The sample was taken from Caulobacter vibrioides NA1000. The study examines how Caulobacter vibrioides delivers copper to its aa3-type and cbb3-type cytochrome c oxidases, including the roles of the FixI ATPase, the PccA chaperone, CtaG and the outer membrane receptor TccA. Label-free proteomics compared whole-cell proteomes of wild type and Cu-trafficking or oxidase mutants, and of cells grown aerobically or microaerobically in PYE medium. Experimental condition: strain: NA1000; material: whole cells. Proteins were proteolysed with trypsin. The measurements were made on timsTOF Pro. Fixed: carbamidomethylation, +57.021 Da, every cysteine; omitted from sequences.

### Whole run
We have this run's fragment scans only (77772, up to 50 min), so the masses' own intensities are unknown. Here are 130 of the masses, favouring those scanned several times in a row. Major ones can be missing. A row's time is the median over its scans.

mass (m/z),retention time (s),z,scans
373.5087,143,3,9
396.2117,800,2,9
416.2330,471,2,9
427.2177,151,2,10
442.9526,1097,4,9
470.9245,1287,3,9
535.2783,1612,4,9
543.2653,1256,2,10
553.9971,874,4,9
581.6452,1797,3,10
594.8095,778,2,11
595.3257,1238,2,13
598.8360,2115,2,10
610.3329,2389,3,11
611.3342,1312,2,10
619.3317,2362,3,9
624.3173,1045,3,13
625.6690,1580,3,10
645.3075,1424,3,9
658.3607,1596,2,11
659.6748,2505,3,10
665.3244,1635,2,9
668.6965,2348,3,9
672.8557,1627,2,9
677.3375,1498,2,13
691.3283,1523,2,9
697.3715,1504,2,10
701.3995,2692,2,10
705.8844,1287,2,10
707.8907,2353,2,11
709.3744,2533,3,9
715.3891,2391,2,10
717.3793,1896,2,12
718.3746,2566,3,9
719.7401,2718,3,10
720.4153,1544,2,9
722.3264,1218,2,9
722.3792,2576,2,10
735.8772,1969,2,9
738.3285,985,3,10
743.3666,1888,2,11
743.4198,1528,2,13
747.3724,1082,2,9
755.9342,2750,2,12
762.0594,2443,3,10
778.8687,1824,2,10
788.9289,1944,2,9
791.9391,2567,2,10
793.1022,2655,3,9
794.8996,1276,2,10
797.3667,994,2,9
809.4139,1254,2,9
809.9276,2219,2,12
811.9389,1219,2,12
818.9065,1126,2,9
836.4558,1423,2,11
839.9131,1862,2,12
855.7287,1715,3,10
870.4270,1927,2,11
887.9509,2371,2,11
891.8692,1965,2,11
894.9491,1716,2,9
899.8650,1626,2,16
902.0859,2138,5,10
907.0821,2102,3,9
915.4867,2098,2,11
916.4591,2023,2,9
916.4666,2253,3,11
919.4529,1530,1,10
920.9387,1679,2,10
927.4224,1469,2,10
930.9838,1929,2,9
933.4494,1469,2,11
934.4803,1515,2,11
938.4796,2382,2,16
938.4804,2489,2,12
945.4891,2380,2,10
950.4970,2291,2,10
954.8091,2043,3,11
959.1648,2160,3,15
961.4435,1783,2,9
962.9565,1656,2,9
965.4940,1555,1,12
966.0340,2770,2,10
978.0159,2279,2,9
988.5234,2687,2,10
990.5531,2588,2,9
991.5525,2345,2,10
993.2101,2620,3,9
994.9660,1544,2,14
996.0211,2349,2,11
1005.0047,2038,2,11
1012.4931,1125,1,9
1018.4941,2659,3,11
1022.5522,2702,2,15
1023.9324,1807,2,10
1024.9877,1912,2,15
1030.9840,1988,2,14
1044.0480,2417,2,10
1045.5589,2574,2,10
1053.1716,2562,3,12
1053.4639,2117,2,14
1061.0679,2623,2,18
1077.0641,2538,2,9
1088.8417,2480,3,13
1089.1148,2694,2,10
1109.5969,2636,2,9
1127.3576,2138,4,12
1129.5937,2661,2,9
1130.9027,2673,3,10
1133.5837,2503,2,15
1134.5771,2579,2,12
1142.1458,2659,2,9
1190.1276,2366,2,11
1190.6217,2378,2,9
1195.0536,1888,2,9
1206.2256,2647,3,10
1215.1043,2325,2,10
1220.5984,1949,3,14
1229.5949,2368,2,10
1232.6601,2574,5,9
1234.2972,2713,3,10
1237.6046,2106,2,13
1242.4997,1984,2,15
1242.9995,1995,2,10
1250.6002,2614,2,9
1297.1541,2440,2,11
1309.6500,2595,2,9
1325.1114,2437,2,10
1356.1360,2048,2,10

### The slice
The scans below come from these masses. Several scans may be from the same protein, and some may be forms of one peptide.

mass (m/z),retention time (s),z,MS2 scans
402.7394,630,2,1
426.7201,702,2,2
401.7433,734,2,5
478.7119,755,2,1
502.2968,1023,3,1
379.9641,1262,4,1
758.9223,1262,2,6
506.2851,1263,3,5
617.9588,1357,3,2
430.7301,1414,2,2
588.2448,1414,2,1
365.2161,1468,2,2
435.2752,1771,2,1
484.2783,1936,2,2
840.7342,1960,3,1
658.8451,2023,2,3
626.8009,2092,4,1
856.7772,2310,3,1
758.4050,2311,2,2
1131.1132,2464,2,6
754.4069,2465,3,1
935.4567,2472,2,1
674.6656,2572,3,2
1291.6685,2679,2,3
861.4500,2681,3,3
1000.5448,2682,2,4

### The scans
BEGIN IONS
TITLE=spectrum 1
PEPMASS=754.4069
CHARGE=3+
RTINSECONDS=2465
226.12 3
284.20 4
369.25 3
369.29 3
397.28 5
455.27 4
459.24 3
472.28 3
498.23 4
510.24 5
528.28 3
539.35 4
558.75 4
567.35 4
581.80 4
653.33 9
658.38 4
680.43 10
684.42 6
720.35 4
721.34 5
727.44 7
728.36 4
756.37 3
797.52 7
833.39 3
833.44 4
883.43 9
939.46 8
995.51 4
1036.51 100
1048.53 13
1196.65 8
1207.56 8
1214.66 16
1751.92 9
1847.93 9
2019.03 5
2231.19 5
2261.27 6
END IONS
Peak labels:
- y6, 653.33
- y9, 939.46
- y10, 1036.51
- y12, 1207.56
- b3, 284.20
- b4, 397.28
- b8, 797.52
- y10-NH3(2+), 510.24
- y19-NH3, 1847.93
- b6-H2O, 567.35
- b7-H2O, 680.43
- internal IVGV, 369.25
- internal PGQTN, 498.23
Rank 1: IIGITSIVGVTGNPGQTNYAASK (high, 90%)
Source protein: 3-oxoacyl-[acyl-carrier-protein] reductase (CCNA_01747, A0A0H3C8Q3)
Probably mixed in: RVMFGEITNPQLATITDLDK/3 at m/z 754.73, with b6 720.35, b7 833.44, b9 1048.53, y11 1214.66

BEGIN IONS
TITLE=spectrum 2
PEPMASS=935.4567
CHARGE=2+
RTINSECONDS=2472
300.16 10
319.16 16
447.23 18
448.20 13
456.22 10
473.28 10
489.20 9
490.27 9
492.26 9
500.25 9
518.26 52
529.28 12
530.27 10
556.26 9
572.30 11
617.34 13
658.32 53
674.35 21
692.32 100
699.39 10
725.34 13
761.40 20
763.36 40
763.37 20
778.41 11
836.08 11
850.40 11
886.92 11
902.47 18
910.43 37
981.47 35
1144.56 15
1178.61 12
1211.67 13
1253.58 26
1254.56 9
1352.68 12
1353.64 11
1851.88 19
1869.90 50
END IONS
Peak labels:
- y3, 319.16
- y4, 448.20
- y6, 692.32
- y7, 763.36
- y8, 910.43
- y9, 981.47
- y12, 1253.58
- y16(2+), 850.40
- b4, 447.23
- b5, 518.26
- b6, 617.34
- b7, 674.35
- b12, 1178.61
- b5-H2O, 500.25
- parent, 1869.90
- internal PFED, 489.20
Rank 1: VAFEAVGSQAFAPFEDGK (very high, 99%)
Source protein: DNA transformation protein tfoX (tfoX, A0A0H3C591)
Probably mixed in: LAESAWPVIAESAAAVQR/2 at m/z 935.00, with y4 473.28, b6 658.32, y9 902.47, y12 1211.67

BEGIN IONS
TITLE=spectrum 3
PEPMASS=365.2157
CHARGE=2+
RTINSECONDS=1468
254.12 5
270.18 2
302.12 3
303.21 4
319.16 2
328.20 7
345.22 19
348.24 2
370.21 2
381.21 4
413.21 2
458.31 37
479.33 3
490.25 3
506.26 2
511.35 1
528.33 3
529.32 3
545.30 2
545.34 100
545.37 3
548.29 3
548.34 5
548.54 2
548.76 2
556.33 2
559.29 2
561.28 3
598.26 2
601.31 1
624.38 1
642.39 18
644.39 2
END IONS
Peak labels:
- y3, 345.22
- y4, 458.31
- y5, 545.34
- y6, 642.39
- y3-NH3, 328.20
- y6-H2O, 624.38
- b3-H2O, 254.12
Rank 1: SPSLLGR (very high, 99%)
Source protein: Exopolyphosphatase (ppx1, A0A0H3C928)

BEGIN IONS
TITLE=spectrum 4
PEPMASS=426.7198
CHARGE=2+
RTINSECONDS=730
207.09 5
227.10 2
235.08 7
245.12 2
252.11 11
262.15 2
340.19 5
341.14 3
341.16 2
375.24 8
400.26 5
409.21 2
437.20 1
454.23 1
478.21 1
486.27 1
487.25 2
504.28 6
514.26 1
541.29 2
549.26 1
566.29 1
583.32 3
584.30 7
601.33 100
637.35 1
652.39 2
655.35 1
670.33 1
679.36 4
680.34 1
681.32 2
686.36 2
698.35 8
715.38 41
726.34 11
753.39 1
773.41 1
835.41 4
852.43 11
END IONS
Peak labels:
- y2, 262.15
- y3, 375.24
- y4, 504.28
- y5, 601.33
- y6, 715.38
- b2, 252.11
- b4, 478.21
- y2-NH3, 245.12
- y4-H2O, 486.27
- y4-NH3, 487.25
- y5-H2O, 583.32
- y5-NH3, 584.30
- y6-NH3, 698.35
- b2-NH3, 235.08
- parent, 852.43
- internal PE, 227.10
- internal PEL, 340.19
- internal NPE, 341.14
- internal NPEL, 454.23
Rank 1: HNPELSR (very high, 99%)
Source protein: Acetyltransferase (CCNA_00937, A0A0H3C869)

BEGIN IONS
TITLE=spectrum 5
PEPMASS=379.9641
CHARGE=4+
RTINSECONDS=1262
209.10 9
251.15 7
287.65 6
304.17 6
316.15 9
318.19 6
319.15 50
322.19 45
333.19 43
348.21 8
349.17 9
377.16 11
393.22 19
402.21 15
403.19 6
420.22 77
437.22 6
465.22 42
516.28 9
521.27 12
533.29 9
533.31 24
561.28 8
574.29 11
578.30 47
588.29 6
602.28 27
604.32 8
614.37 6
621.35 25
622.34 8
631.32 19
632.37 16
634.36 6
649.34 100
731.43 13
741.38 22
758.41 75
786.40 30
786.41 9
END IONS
Peak labels:
- y3, 333.19
- y4, 420.22
- y5, 533.31
- y6, 632.37
- y7, 731.43
- b3, 322.19
- b4, 393.22
- b6, 578.30
- b7, 649.34
- b8, 786.40
- b13(2+), 621.35
- y4-H2O, 402.21
- y4-NH3, 403.19
- y5-NH3, 516.28
- y6-H2O, 614.37
- b6-NH3, 561.28
- b7-H2O, 631.32
- a8, 758.41
- internal HA, 209.10
Rank 1: ALHAQGAHVVLSGTR (very high, 99%)
Source protein: 3-oxoacyl-[acyl-carrier-protein] reductase (CCNA_01747, A0A0H3C8Q3)

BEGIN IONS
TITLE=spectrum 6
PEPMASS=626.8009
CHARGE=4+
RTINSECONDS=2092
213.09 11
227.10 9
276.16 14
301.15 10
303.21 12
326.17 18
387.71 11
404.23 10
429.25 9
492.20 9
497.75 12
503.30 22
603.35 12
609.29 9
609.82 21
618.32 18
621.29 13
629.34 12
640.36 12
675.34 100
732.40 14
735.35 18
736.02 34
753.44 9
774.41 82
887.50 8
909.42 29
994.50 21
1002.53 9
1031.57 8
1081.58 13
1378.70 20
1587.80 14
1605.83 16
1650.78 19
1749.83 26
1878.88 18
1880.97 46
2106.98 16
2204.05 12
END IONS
Peak labels:
- y5, 640.36
- y6, 753.44
- y10, 1081.58
- y11(2+), 609.82
- y12(2+), 675.34
- y15, 1650.78
- y16, 1749.83
- y17, 1878.88
- y19, 2106.98
- y20, 2204.05
- y20(3+), 735.35
- b3, 301.15
- y7-NH3(2+), 404.23
- b2-NH3, 213.09
- b6-NH3, 609.29
- internal PDL, 326.17
Rank 1: TQAPDLEVDGEMHADAALSQHLR (high, 90%)
Source protein: NADP-dependent malic enzyme (CCNA_02704, A0A0H3CCV7)

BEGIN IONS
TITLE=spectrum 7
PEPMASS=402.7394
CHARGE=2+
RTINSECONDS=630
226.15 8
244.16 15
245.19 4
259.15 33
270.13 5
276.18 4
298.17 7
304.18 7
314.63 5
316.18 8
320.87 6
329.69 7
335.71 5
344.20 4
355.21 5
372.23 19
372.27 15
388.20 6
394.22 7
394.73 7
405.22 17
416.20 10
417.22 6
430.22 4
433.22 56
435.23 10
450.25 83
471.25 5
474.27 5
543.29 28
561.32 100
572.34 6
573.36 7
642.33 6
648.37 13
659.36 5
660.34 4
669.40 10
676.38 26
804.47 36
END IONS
Peak labels:
- y2, 244.16
- y6, 648.37
- b2, 304.18
- b5, 561.32
- b6(2+), 329.69
- y6-NH3(2+), 316.18
- a2, 276.18
- parent, 804.47
- internal VTP, 298.17
Rank 1: RFGVTPK (low, 45%)
Source protein: a variant or close relative of NADP-dependent malic enzyme (CCNA_02704, A0A0H3CCV7), if the peptide is right

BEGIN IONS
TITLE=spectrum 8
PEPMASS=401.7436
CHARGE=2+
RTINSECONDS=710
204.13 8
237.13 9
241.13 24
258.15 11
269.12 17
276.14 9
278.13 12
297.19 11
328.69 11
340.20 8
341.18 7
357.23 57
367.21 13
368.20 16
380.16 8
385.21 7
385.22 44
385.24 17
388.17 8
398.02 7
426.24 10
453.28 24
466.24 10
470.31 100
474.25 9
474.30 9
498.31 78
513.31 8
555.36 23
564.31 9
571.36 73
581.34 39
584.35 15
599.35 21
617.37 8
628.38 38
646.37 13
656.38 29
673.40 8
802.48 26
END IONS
Peak labels:
- y2, 204.13
- y6, 646.37
- b3, 385.22
- b4, 498.31
- b5, 599.35
- b6, 656.38
- b6(2+), 328.69
- b2-NH3, 269.12
- b3-H2O, 367.21
- b3-NH3, 368.20
- b5-H2O, 581.34
- a2, 258.15
- a3, 357.23
- a4, 470.31
- a6, 628.38
- parent, 802.48
Rank 1: REVITGK (very high, 99%)
Source protein: NADP-dependent malic enzyme (CCNA_02704, A0A0H3CCV7)

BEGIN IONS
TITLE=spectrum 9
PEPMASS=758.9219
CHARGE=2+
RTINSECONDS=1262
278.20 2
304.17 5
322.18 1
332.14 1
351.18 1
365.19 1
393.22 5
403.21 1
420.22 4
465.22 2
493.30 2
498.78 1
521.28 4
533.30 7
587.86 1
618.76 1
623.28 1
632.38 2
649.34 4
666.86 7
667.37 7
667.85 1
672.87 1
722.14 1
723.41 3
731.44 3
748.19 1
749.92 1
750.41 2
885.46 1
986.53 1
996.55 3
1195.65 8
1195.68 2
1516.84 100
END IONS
The same neutral mass as scan 5, at another charge and at about the same time. The peaks in common include that scan's b3, b4, b7, y4, y5, y6 and y7.
Peak labels:
- y4, 420.22
- y5, 533.30
- y6, 632.38
- y7, 731.44
- y10, 996.55
- y10(2+), 498.78
- y12, 1195.65
- y13(2+), 666.86
- y14(2+), 723.41
- b3, 322.18
- b4, 393.22
- b5, 521.28
- b7, 649.34
- b9, 885.46
- b3-H2O, 304.17
- parent-H2O(2+), 749.92
- parent-NH3(2+), 750.41
- parent, 1516.84
- internal GAHV, 365.19
Rank 1: ALHAQGAHVVLSGTR (very high, 99%)
Source protein: 3-oxoacyl-[acyl-carrier-protein] reductase (CCNA_01747, A0A0H3C8Q3)

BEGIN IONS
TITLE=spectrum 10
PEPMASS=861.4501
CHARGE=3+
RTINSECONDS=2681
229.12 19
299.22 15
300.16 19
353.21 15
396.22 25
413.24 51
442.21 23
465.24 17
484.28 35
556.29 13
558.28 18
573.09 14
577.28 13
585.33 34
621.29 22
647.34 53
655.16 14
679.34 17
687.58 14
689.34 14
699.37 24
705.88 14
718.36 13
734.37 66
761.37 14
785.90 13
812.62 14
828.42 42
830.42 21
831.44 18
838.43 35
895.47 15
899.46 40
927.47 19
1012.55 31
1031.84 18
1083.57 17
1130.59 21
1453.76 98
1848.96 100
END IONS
Peak labels:
- y5, 585.33
- y6, 699.37
- y7, 828.42
- y8, 899.46
- y9, 1012.55
- y10, 1083.57
- y13, 1453.76
- y18, 1848.96
- b2, 229.12
- b3, 300.16
- b4, 413.24
- b5, 484.28
- b6, 647.34
- b7, 734.37
- internal APCI, 442.21
Rank 1: DLALAYSPGVAAPCIAIAENPELAR (low, 50%) / DLALAYSPGVAAPCLAIAENPELAR (low, 50%)
Source protein: NADP-dependent malic enzyme (CCNA_02704, A0A0H3CCV7)

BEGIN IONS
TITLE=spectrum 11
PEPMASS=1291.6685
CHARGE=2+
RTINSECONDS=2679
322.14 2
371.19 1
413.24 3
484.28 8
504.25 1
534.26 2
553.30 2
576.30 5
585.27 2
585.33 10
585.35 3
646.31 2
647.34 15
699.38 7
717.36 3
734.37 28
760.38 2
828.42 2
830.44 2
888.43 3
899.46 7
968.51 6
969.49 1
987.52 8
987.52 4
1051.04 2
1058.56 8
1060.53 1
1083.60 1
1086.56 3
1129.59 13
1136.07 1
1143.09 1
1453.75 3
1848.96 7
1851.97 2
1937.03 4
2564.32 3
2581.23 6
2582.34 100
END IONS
Peak labels:
- y5, 585.33
- y6, 699.38
- y7, 828.42
- y8, 899.46
- y10, 1083.60
- y13, 1453.75
- y18, 1848.96
- y19(2+), 968.51
- b4, 413.24
- b5, 484.28
- b6, 647.34
- b7, 734.37
- b9, 888.43
- b10, 987.52
- b11, 1058.56
- b12, 1129.59
- b10-H2O, 969.49
- parent, 2582.34
Rank 1: DLALAYSPGVAAPCIAIAENPELAR (low, 50%) / DLALAYSPGVAAPCLAIAENPELAR (low, 50%)
Source protein: NADP-dependent malic enzyme (CCNA_02704, A0A0H3CCV7)

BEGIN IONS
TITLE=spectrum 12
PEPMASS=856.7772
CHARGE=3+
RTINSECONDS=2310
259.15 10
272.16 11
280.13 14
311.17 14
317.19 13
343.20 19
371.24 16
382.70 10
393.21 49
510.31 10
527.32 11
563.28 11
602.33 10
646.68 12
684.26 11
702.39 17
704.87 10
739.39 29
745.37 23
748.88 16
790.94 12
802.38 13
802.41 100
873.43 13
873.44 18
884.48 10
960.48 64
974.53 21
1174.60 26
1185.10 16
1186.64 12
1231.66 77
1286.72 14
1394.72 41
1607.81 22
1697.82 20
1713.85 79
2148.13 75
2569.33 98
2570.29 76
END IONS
Peak labels:
- y3, 317.19
- y7, 745.37
- y8, 802.41
- y9, 873.44
- y10, 960.48
- y12, 1174.60
- y20, 2148.13
- b11, 1231.66
- b12, 1394.72
- b13-H2O(2+), 739.39
- internal ISA, 272.16
Rank 1: LSGYPLHVVHQYTISAGEALDAAR (high, 90%)
Source protein: Exopolyphosphatase (ppx1, A0A0H3C928)

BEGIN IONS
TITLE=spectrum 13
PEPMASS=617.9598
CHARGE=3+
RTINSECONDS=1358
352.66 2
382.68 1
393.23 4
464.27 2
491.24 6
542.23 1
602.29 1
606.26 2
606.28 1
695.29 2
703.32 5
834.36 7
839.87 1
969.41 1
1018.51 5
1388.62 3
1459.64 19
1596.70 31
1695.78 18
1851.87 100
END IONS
Peak labels:
- y4, 491.24
- y5, 606.26
- y6, 703.32
- y7, 834.36
- y12, 1388.62
- y13, 1459.64
- y14, 1596.70
- y15, 1695.78
- b4, 393.23
- b5, 464.27
- b10, 1018.51
- y15-NH3(2+), 839.87
- parent, 1851.87
Rank 1: GVVHAGREPDMPDNMAR (very high, 99%)
Source protein: NADP-dependent malic enzyme (CCNA_02704, A0A0H3CCV7)

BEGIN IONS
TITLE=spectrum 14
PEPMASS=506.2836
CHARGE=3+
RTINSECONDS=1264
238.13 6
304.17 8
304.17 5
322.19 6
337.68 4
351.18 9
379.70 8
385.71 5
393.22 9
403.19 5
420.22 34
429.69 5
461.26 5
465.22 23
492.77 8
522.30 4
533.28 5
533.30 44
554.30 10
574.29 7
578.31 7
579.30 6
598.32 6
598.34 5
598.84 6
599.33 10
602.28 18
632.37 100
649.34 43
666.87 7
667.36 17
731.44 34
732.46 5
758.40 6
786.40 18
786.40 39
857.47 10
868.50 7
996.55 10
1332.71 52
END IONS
Same neutral mass as scan 9, at another charge and at about the same time. Shared peaks include scan 9's b3, b4, b7, y4, y5, y6, y7 and y10.
Peak labels:
- y4, 420.22
- y5, 533.30
- y6, 632.37
- y7, 731.44
- y8, 868.50
- y10, 996.55
- y13, 1332.71
- b3, 322.19
- b4, 393.22
- b6, 578.31
- b7, 649.34
- b8, 786.40
- b10(2+), 492.77
- y4-NH3, 403.19
- y11-NH3(2+), 554.30
- b3-H2O, 304.17
Rank 1: ALHAQGAHVVLSGTR (very high, 99%)
Source protein: 3-oxoacyl-[acyl-carrier-protein] reductase (CCNA_01747, A0A0H3C8Q3)

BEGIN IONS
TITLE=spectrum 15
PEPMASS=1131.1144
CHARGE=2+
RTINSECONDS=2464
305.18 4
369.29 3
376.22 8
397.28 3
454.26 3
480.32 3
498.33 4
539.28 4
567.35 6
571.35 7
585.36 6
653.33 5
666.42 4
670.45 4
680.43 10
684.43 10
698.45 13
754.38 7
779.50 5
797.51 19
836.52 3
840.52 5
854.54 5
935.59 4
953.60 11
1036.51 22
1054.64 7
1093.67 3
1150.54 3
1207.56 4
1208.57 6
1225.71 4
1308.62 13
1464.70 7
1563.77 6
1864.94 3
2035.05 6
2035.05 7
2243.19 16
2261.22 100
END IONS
Same neutral mass as scan 1, in a different charge state and at about the same time. Shared peaks include scan 1's b4, b8, y6, y10 and y12.
Peak labels:
- y3, 305.18
- y4, 376.22
- y5, 539.28
- y6, 653.33
- y7, 754.38
- y10, 1036.51
- y11, 1150.54
- y12, 1207.56
- y13, 1308.62
- y15, 1464.70
- y16, 1563.77
- y19, 1864.94
- y21, 2035.05
- b4, 397.28
- b5, 498.33
- b6, 585.36
- b7, 698.45
- b8, 797.51
- b9, 854.54
- b10, 953.60
- b11, 1054.64
- b13, 1225.71
- b5-H2O, 480.32
- b6-H2O, 567.35
- b7-H2O, 680.43
- b8-H2O, 779.50
- b9-H2O, 836.52
- b10-H2O, 935.59
- b12-H2O, 1093.67
- a4, 369.29
- parent, 2261.22
- y12 M+1, 1208.57
Rank 1: IIGITSIVGVTGNPGQTNYAASK (very high, 99%)
Source protein: 3-oxoacyl-[acyl-carrier-protein] reductase (CCNA_01747, A0A0H3C8Q3)

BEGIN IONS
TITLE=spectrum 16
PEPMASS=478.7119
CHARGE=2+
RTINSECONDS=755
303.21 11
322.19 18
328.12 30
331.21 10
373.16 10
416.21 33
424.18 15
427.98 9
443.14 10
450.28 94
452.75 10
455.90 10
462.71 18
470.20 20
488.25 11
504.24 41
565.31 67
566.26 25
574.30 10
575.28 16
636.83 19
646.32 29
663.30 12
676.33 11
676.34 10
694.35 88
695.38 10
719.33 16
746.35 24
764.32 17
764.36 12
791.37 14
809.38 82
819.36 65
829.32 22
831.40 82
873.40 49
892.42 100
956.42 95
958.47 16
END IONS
Peak labels:
- y2, 303.21
- y3, 450.28
- y4, 565.31
- y5, 694.35
- y6, 809.38
- y5-H2O, 676.34
- y6-H2O, 791.37
- b4-CH4SO, 443.14
- parent-NH3(2+), 470.20
- parent, 956.42
Rank 1: M(ox)DEDFRK (very high, 99%)
Source protein: NADP-dependent malic enzyme (CCNA_02704, A0A0H3CCV7)

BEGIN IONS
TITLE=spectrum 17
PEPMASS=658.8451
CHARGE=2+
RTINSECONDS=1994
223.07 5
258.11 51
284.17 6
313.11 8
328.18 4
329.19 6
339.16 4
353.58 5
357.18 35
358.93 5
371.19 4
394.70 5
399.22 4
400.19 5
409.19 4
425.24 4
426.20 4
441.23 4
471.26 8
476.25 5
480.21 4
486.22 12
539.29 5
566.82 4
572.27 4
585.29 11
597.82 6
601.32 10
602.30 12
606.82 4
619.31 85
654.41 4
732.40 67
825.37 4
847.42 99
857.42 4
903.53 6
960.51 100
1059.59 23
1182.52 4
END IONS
Peak labels:
- y6, 619.31
- y7, 732.40
- y8, 847.42
- y9, 960.51
- y10, 1059.59
- b3, 258.11
- b4, 357.18
- b6, 585.29
- y6-H2O, 601.32
- y6-NH3, 602.30
- b4-H2O, 339.16
- internal AVID, 399.22
Rank 1: DAAVIDIGSNSVR (high, 90%)
Source protein: Exopolyphosphatase (ppx1, A0A0H3C928)

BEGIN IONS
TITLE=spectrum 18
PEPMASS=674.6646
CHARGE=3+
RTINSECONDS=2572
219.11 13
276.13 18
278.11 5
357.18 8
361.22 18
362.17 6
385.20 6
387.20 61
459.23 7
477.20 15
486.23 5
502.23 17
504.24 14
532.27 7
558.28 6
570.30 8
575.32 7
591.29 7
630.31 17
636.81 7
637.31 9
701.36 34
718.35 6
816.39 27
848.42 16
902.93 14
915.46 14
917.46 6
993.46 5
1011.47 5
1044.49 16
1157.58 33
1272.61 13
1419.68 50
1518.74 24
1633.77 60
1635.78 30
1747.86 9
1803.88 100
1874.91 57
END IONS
Peak labels:
- y3, 387.20
- y4, 502.23
- y5, 630.31
- y6, 701.36
- y7, 816.39
- y8, 915.46
- y9, 1044.49
- y10, 1157.58
- y11, 1272.61
- y11(2+), 636.81
- y12, 1419.68
- y13, 1518.74
- y14, 1633.77
- y16, 1803.88
- y17, 1874.91
- b2, 219.11
- b3, 276.13
- b15, 1635.78
- b5-H2O, 486.23
- internal AGID, 357.18
- internal DVF, 362.17
- internal DVFD, 477.20
- y11(2+) M+1, 637.31
Rank 1: FAGIDVFDIEVDAKDPDR (very high, 99%)
Source protein: NADP-dependent malic enzyme (CCNA_02704, A0A0H3CCV7)

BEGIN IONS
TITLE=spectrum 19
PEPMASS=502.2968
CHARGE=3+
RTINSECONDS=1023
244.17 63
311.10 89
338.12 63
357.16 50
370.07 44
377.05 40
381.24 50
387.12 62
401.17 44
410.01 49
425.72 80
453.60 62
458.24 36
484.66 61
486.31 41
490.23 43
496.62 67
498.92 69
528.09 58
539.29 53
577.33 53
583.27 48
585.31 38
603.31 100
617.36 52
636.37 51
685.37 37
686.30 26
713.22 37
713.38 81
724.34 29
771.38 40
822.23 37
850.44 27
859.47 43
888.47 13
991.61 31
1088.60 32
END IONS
Peak labels:
- y2, 244.17
- y9, 991.61
- b6, 585.31
- b7, 713.38
- b8, 850.44
- b8(2+), 425.72
- parent-NH3(3+), 496.62
Rank 1: RANTAAQHLGLKPK (high, 90%)
Source protein: Exopolyphosphatase (ppx1, A0A0H3C928)

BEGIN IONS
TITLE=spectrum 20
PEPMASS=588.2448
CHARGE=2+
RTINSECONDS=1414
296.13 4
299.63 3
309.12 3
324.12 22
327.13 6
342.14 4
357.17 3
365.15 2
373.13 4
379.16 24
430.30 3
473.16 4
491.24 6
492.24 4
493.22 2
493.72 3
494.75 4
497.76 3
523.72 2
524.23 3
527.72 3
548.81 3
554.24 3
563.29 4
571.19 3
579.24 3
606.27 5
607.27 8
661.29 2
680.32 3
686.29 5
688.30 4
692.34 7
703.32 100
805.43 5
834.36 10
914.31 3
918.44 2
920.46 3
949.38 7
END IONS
Compared with scan 13, this peptide measures about 676.38 Da lighter. Recurring here: scan 13's y4, y5, y6 and y7. Moved by the same mass: that scan's b10 to 342.14 (b3 here).
Peak labels:
- y4, 491.24
- y5, 606.27
- y6, 703.32
- y7, 834.36
- y8, 949.38
- y9(2+), 523.72
- b3, 342.14
- b4, 473.16
- y6-NH3, 686.29
- b3-H2O, 324.12
- parent-H2O(2+), 579.24
- internal PDN, 327.13
Rank 1: EPDMPDNMAR (very high, 99%)
Source protein: NADP-dependent malic enzyme (CCNA_02704, A0A0H3CCV7)

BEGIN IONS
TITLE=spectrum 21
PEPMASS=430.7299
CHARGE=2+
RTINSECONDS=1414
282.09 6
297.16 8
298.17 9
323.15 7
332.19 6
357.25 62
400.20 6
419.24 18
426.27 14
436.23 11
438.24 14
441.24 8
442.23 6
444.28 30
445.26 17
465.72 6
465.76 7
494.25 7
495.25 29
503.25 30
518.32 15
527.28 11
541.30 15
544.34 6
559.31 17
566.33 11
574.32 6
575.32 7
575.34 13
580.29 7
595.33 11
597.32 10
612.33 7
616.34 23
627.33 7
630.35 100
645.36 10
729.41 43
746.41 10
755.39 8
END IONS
Peak labels:
- y3, 357.25
- y4, 444.28
- y5, 559.31
- y6, 630.35
- y7, 729.41
- y4-H2O, 426.27
- y5-H2O, 541.30
- y6-H2O, 612.33
- internal SPL, 298.17
Rank 1: MVADSPLK (very high, 99%)
Source protein: NADP-dependent malic enzyme (CCNA_02704, A0A0H3CCV7)

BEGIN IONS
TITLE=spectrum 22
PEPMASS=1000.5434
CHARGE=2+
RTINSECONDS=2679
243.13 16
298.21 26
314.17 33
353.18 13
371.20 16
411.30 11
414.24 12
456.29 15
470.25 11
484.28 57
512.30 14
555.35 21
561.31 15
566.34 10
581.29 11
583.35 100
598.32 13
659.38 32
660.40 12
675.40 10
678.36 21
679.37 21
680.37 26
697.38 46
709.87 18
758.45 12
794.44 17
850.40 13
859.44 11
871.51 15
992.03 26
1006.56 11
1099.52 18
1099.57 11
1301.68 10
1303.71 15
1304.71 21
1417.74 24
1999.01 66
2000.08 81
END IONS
Peak labels:
- y7, 659.38
- y8, 758.45
- y10, 1006.56
- y13, 1303.71
- y14, 1417.74
- b5, 484.28
- b6, 583.35
- b7, 697.38
- b8, 794.44
- y4-NH3, 371.20
- b7-H2O, 679.37
- b7-NH3, 680.37
- a6, 555.35
- parent-NH3(2+), 992.03
- parent, 2000.08
- internal LE, 243.13
- internal LEA, 314.17
- y13 M+1, 1304.71
Rank 1: AVLEAVNPAETFVVATAAAR (high, 90%)
Source protein: Exopolyphosphatase (ppx1, A0A0H3C928)

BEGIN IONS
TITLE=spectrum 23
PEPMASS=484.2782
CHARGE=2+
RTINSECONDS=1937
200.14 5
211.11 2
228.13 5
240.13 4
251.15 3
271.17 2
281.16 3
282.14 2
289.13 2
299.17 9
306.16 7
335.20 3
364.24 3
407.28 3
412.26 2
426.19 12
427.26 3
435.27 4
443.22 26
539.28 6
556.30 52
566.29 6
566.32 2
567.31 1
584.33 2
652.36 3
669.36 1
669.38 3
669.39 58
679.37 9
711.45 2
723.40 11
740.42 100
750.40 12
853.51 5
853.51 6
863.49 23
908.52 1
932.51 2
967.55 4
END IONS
Peak labels:
- y2, 306.16
- y3, 443.22
- y4, 556.30
- y5, 669.39
- y5(2+), 335.20
- y6, 740.42
- y7, 853.51
- y7(2+), 427.26
- b2, 228.13
- b3, 299.17
- b4, 412.26
- y2-NH3, 289.13
- y3-NH3, 426.19
- y4-NH3, 539.28
- y5-NH3, 652.36
- y6-NH3, 723.40
- b2-NH3, 211.11
- b3-H2O, 281.16
- b3-NH3, 282.14
- a2, 200.14
- a3, 271.17
- parent, 967.55
- internal LH, 251.15
- internal LLH, 364.24
- internal ALLH, 435.27
Rank 1: NLALLHMR (very high, 99%)
Source protein: Exopolyphosphatase (ppx1, A0A0H3C928)

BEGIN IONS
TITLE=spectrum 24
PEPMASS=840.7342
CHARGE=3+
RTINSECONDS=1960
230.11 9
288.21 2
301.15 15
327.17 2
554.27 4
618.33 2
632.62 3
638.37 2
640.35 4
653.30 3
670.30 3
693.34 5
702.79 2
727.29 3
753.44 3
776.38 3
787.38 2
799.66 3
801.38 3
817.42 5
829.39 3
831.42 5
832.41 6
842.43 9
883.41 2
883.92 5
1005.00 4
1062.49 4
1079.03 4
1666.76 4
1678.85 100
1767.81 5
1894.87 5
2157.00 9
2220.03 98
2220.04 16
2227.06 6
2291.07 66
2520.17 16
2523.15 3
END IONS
Against scan 6, the neutral mass is about 16.01 Da heavier. Recurring here: scan 6's b3, y5 and y6. Shifted by that mass: that scan's y15 to 1666.76, y17 to 1894.87, y20 to 2220.04.
Peak labels:
- y2, 288.21
- y5, 640.35
- y6, 753.44
- y14(2+), 776.38
- y15, 1666.76
- y16(2+), 883.41
- y17, 1894.87
- y20, 2220.04
- y21, 2291.07
- b2, 230.11
- b3, 301.15
- y21-CH4SO, 2227.06
- parent, 2520.17
- y16(2+) M+1, 883.92
Rank 1: TQAPDLEVDGEM(ox)HADAALSQHLR (high, 90%)
Source protein: NADP-dependent malic enzyme (CCNA_02704, A0A0H3CCV7)

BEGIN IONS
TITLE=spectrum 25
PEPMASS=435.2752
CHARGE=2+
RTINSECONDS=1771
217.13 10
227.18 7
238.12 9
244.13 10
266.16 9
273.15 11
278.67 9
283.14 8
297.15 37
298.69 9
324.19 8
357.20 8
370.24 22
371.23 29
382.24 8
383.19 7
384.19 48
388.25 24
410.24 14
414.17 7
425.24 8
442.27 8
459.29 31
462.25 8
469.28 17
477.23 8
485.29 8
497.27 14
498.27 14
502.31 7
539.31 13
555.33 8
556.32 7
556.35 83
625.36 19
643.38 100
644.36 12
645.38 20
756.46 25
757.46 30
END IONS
Peak labels:
- y3, 388.25
- y4, 459.29
- y5, 556.35
- y5(2+), 278.67
- y6, 643.38
- y7, 756.46
- b2, 227.18
- y3-H2O, 370.24
- y3-NH3, 371.23
- y4-NH3, 442.27
- y5-NH3, 539.31
- y6-H2O, 625.36
- internal PAQ, 297.15
- internal SPAQ, 384.19
- internal PAQL, 410.24
Rank 1: LLSPAQLK (very high, 99%)
Source protein: Exopolyphosphatase (ppx1, A0A0H3C928)

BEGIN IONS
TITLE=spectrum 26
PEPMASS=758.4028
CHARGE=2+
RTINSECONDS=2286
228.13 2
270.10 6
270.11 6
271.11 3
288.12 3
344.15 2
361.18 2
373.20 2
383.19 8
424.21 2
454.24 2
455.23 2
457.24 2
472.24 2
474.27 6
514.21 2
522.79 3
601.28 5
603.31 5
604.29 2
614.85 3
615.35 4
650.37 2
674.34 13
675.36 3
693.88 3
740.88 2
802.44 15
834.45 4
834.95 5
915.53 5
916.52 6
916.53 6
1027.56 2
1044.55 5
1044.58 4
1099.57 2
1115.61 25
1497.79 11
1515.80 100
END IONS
Peak labels:
- y3, 361.18
- y4, 474.27
- y5, 603.31
- y6, 674.34
- y7, 802.44
- y8, 915.53
- y9, 1044.58
- y9(2+), 522.79
- y10, 1115.61
- y11(2+), 614.85
- y12(2+), 650.37
- y13(2+), 693.88
- b3, 288.12
- b5, 472.24
- b6, 601.28
- y3-NH3, 344.15
- y4-NH3, 457.24
- b3-H2O, 270.11
- b4-H2O, 383.19
- b5-H2O, 454.24
- parent, 1515.80
- y11(2+) M+1, 615.35
- y8 M+1, 916.53
Rank 1: ESALAELKAELGER (very high, 99%)
Source protein: 3-oxoacyl-[acyl-carrier-protein] reductase (CCNA_01747, A0A0H3C8Q3)

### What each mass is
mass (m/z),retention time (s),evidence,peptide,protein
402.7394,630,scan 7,RFGVTPK (only a guess),"a variant or close relative of NADP-dependent malic enzyme (A0A0H3CCV7), if the peptide is right"
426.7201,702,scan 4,HNPELSR,Acetyltransferase (A0A0H3C869)
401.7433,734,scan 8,REVITGK,NADP-dependent malic enzyme (A0A0H3CCV7)
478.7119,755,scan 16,M(ox)DEDFRK,NADP-dependent malic enzyme (A0A0H3CCV7)
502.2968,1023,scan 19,RANTAAQHLGLKPK,ppx1
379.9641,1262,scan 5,ALHAQGAHVVLSGTR,3-oxoacyl-[acyl-carrier-protein] reductase (A0A0H3C8Q3)
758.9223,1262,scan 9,ALHAQGAHVVLSGTR,3-oxoacyl-[acyl-carrier-protein] reductase (A0A0H3C8Q3)
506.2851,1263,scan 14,ALHAQGAHVVLSGTR,3-oxoacyl-[acyl-carrier-protein] reductase (A0A0H3C8Q3)
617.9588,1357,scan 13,GVVHAGREPDMPDNMAR,NADP-dependent malic enzyme (A0A0H3CCV7)
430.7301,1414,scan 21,MVADSPLK,NADP-dependent malic enzyme (A0A0H3CCV7)
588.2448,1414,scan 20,EPDMPDNMAR,NADP-dependent malic enzyme (A0A0H3CCV7)
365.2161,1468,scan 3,SPSLLGR,ppx1
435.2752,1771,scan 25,LLSPAQLK,ppx1
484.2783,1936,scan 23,NLALLHMR,ppx1
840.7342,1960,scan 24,TQAPDLEVDGEM(ox)HADAALSQHLR,NADP-dependent malic enzyme (A0A0H3CCV7)
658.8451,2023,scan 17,DAAVIDIGSNSVR,ppx1
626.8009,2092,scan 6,TQAPDLEVDGEMHADAALSQHLR,NADP-dependent malic enzyme (A0A0H3CCV7)
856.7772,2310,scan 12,LSGYPLHVVHQYTISAGEALDAAR,ppx1
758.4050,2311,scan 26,ESALAELKAELGER,3-oxoacyl-[acyl-carrier-protein] reductase (A0A0H3C8Q3)
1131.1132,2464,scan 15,IIGITSIVGVTGNPGQTNYAASK,3-oxoacyl-[acyl-carrier-protein] reductase (A0A0H3C8Q3)
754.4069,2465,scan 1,IIGITSIVGVTGNPGQTNYAASK,3-oxoacyl-[acyl-carrier-protein] reductase (A0A0H3C8Q3)
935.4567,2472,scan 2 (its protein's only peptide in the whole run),VAFEAVGSQAFAPFEDGK,tfoX (rests on one peptide)
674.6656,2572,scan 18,FAGIDVFDIEVDAKDPDR,NADP-dependent malic enzyme (A0A0H3CCV7)
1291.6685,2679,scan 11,DLALAYSPGVAAPCIAIAENPELAR (I or L uncertain),NADP-dependent malic enzyme (A0A0H3CCV7)
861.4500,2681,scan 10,DLALAYSPGVAAPCIAIAENPELAR (I or L uncertain),NADP-dependent malic enzyme (A0A0H3CCV7)
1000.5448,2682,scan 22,AVLEAVNPAETFVVATAAAR,ppx1

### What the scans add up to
- Scans 1, 5, 9, 14, 15 and 26: 3 peptides of 3-oxoacyl-[acyl-carrier-protein] reductase (CCNA_01747, A0A0H3C8Q3). These scans cover residues 25-53 and 135-157 of its 246 residues.
- Scans 3, 12, 17, 19, 22, 23 and 25: 7 peptides of Exopolyphosphatase (ppx1, A0A0H3C928). These scans cover residues 8-20, 70-89, 211-242, 420-427, 446-452 and 482-495 of its 499 residues.
- Scans 6, 8, 10, 11, 13, 16, 18, 20, 21 and 24: 8 peptides of NADP-dependent malic enzyme (CCNA_02704, A0A0H3CCV7). These scans cover residues 1-7, 34-58, 101-118, 223-239, 475-481, 655-677 and 680-687 of its 758 residues. Scan 7 may belong here too.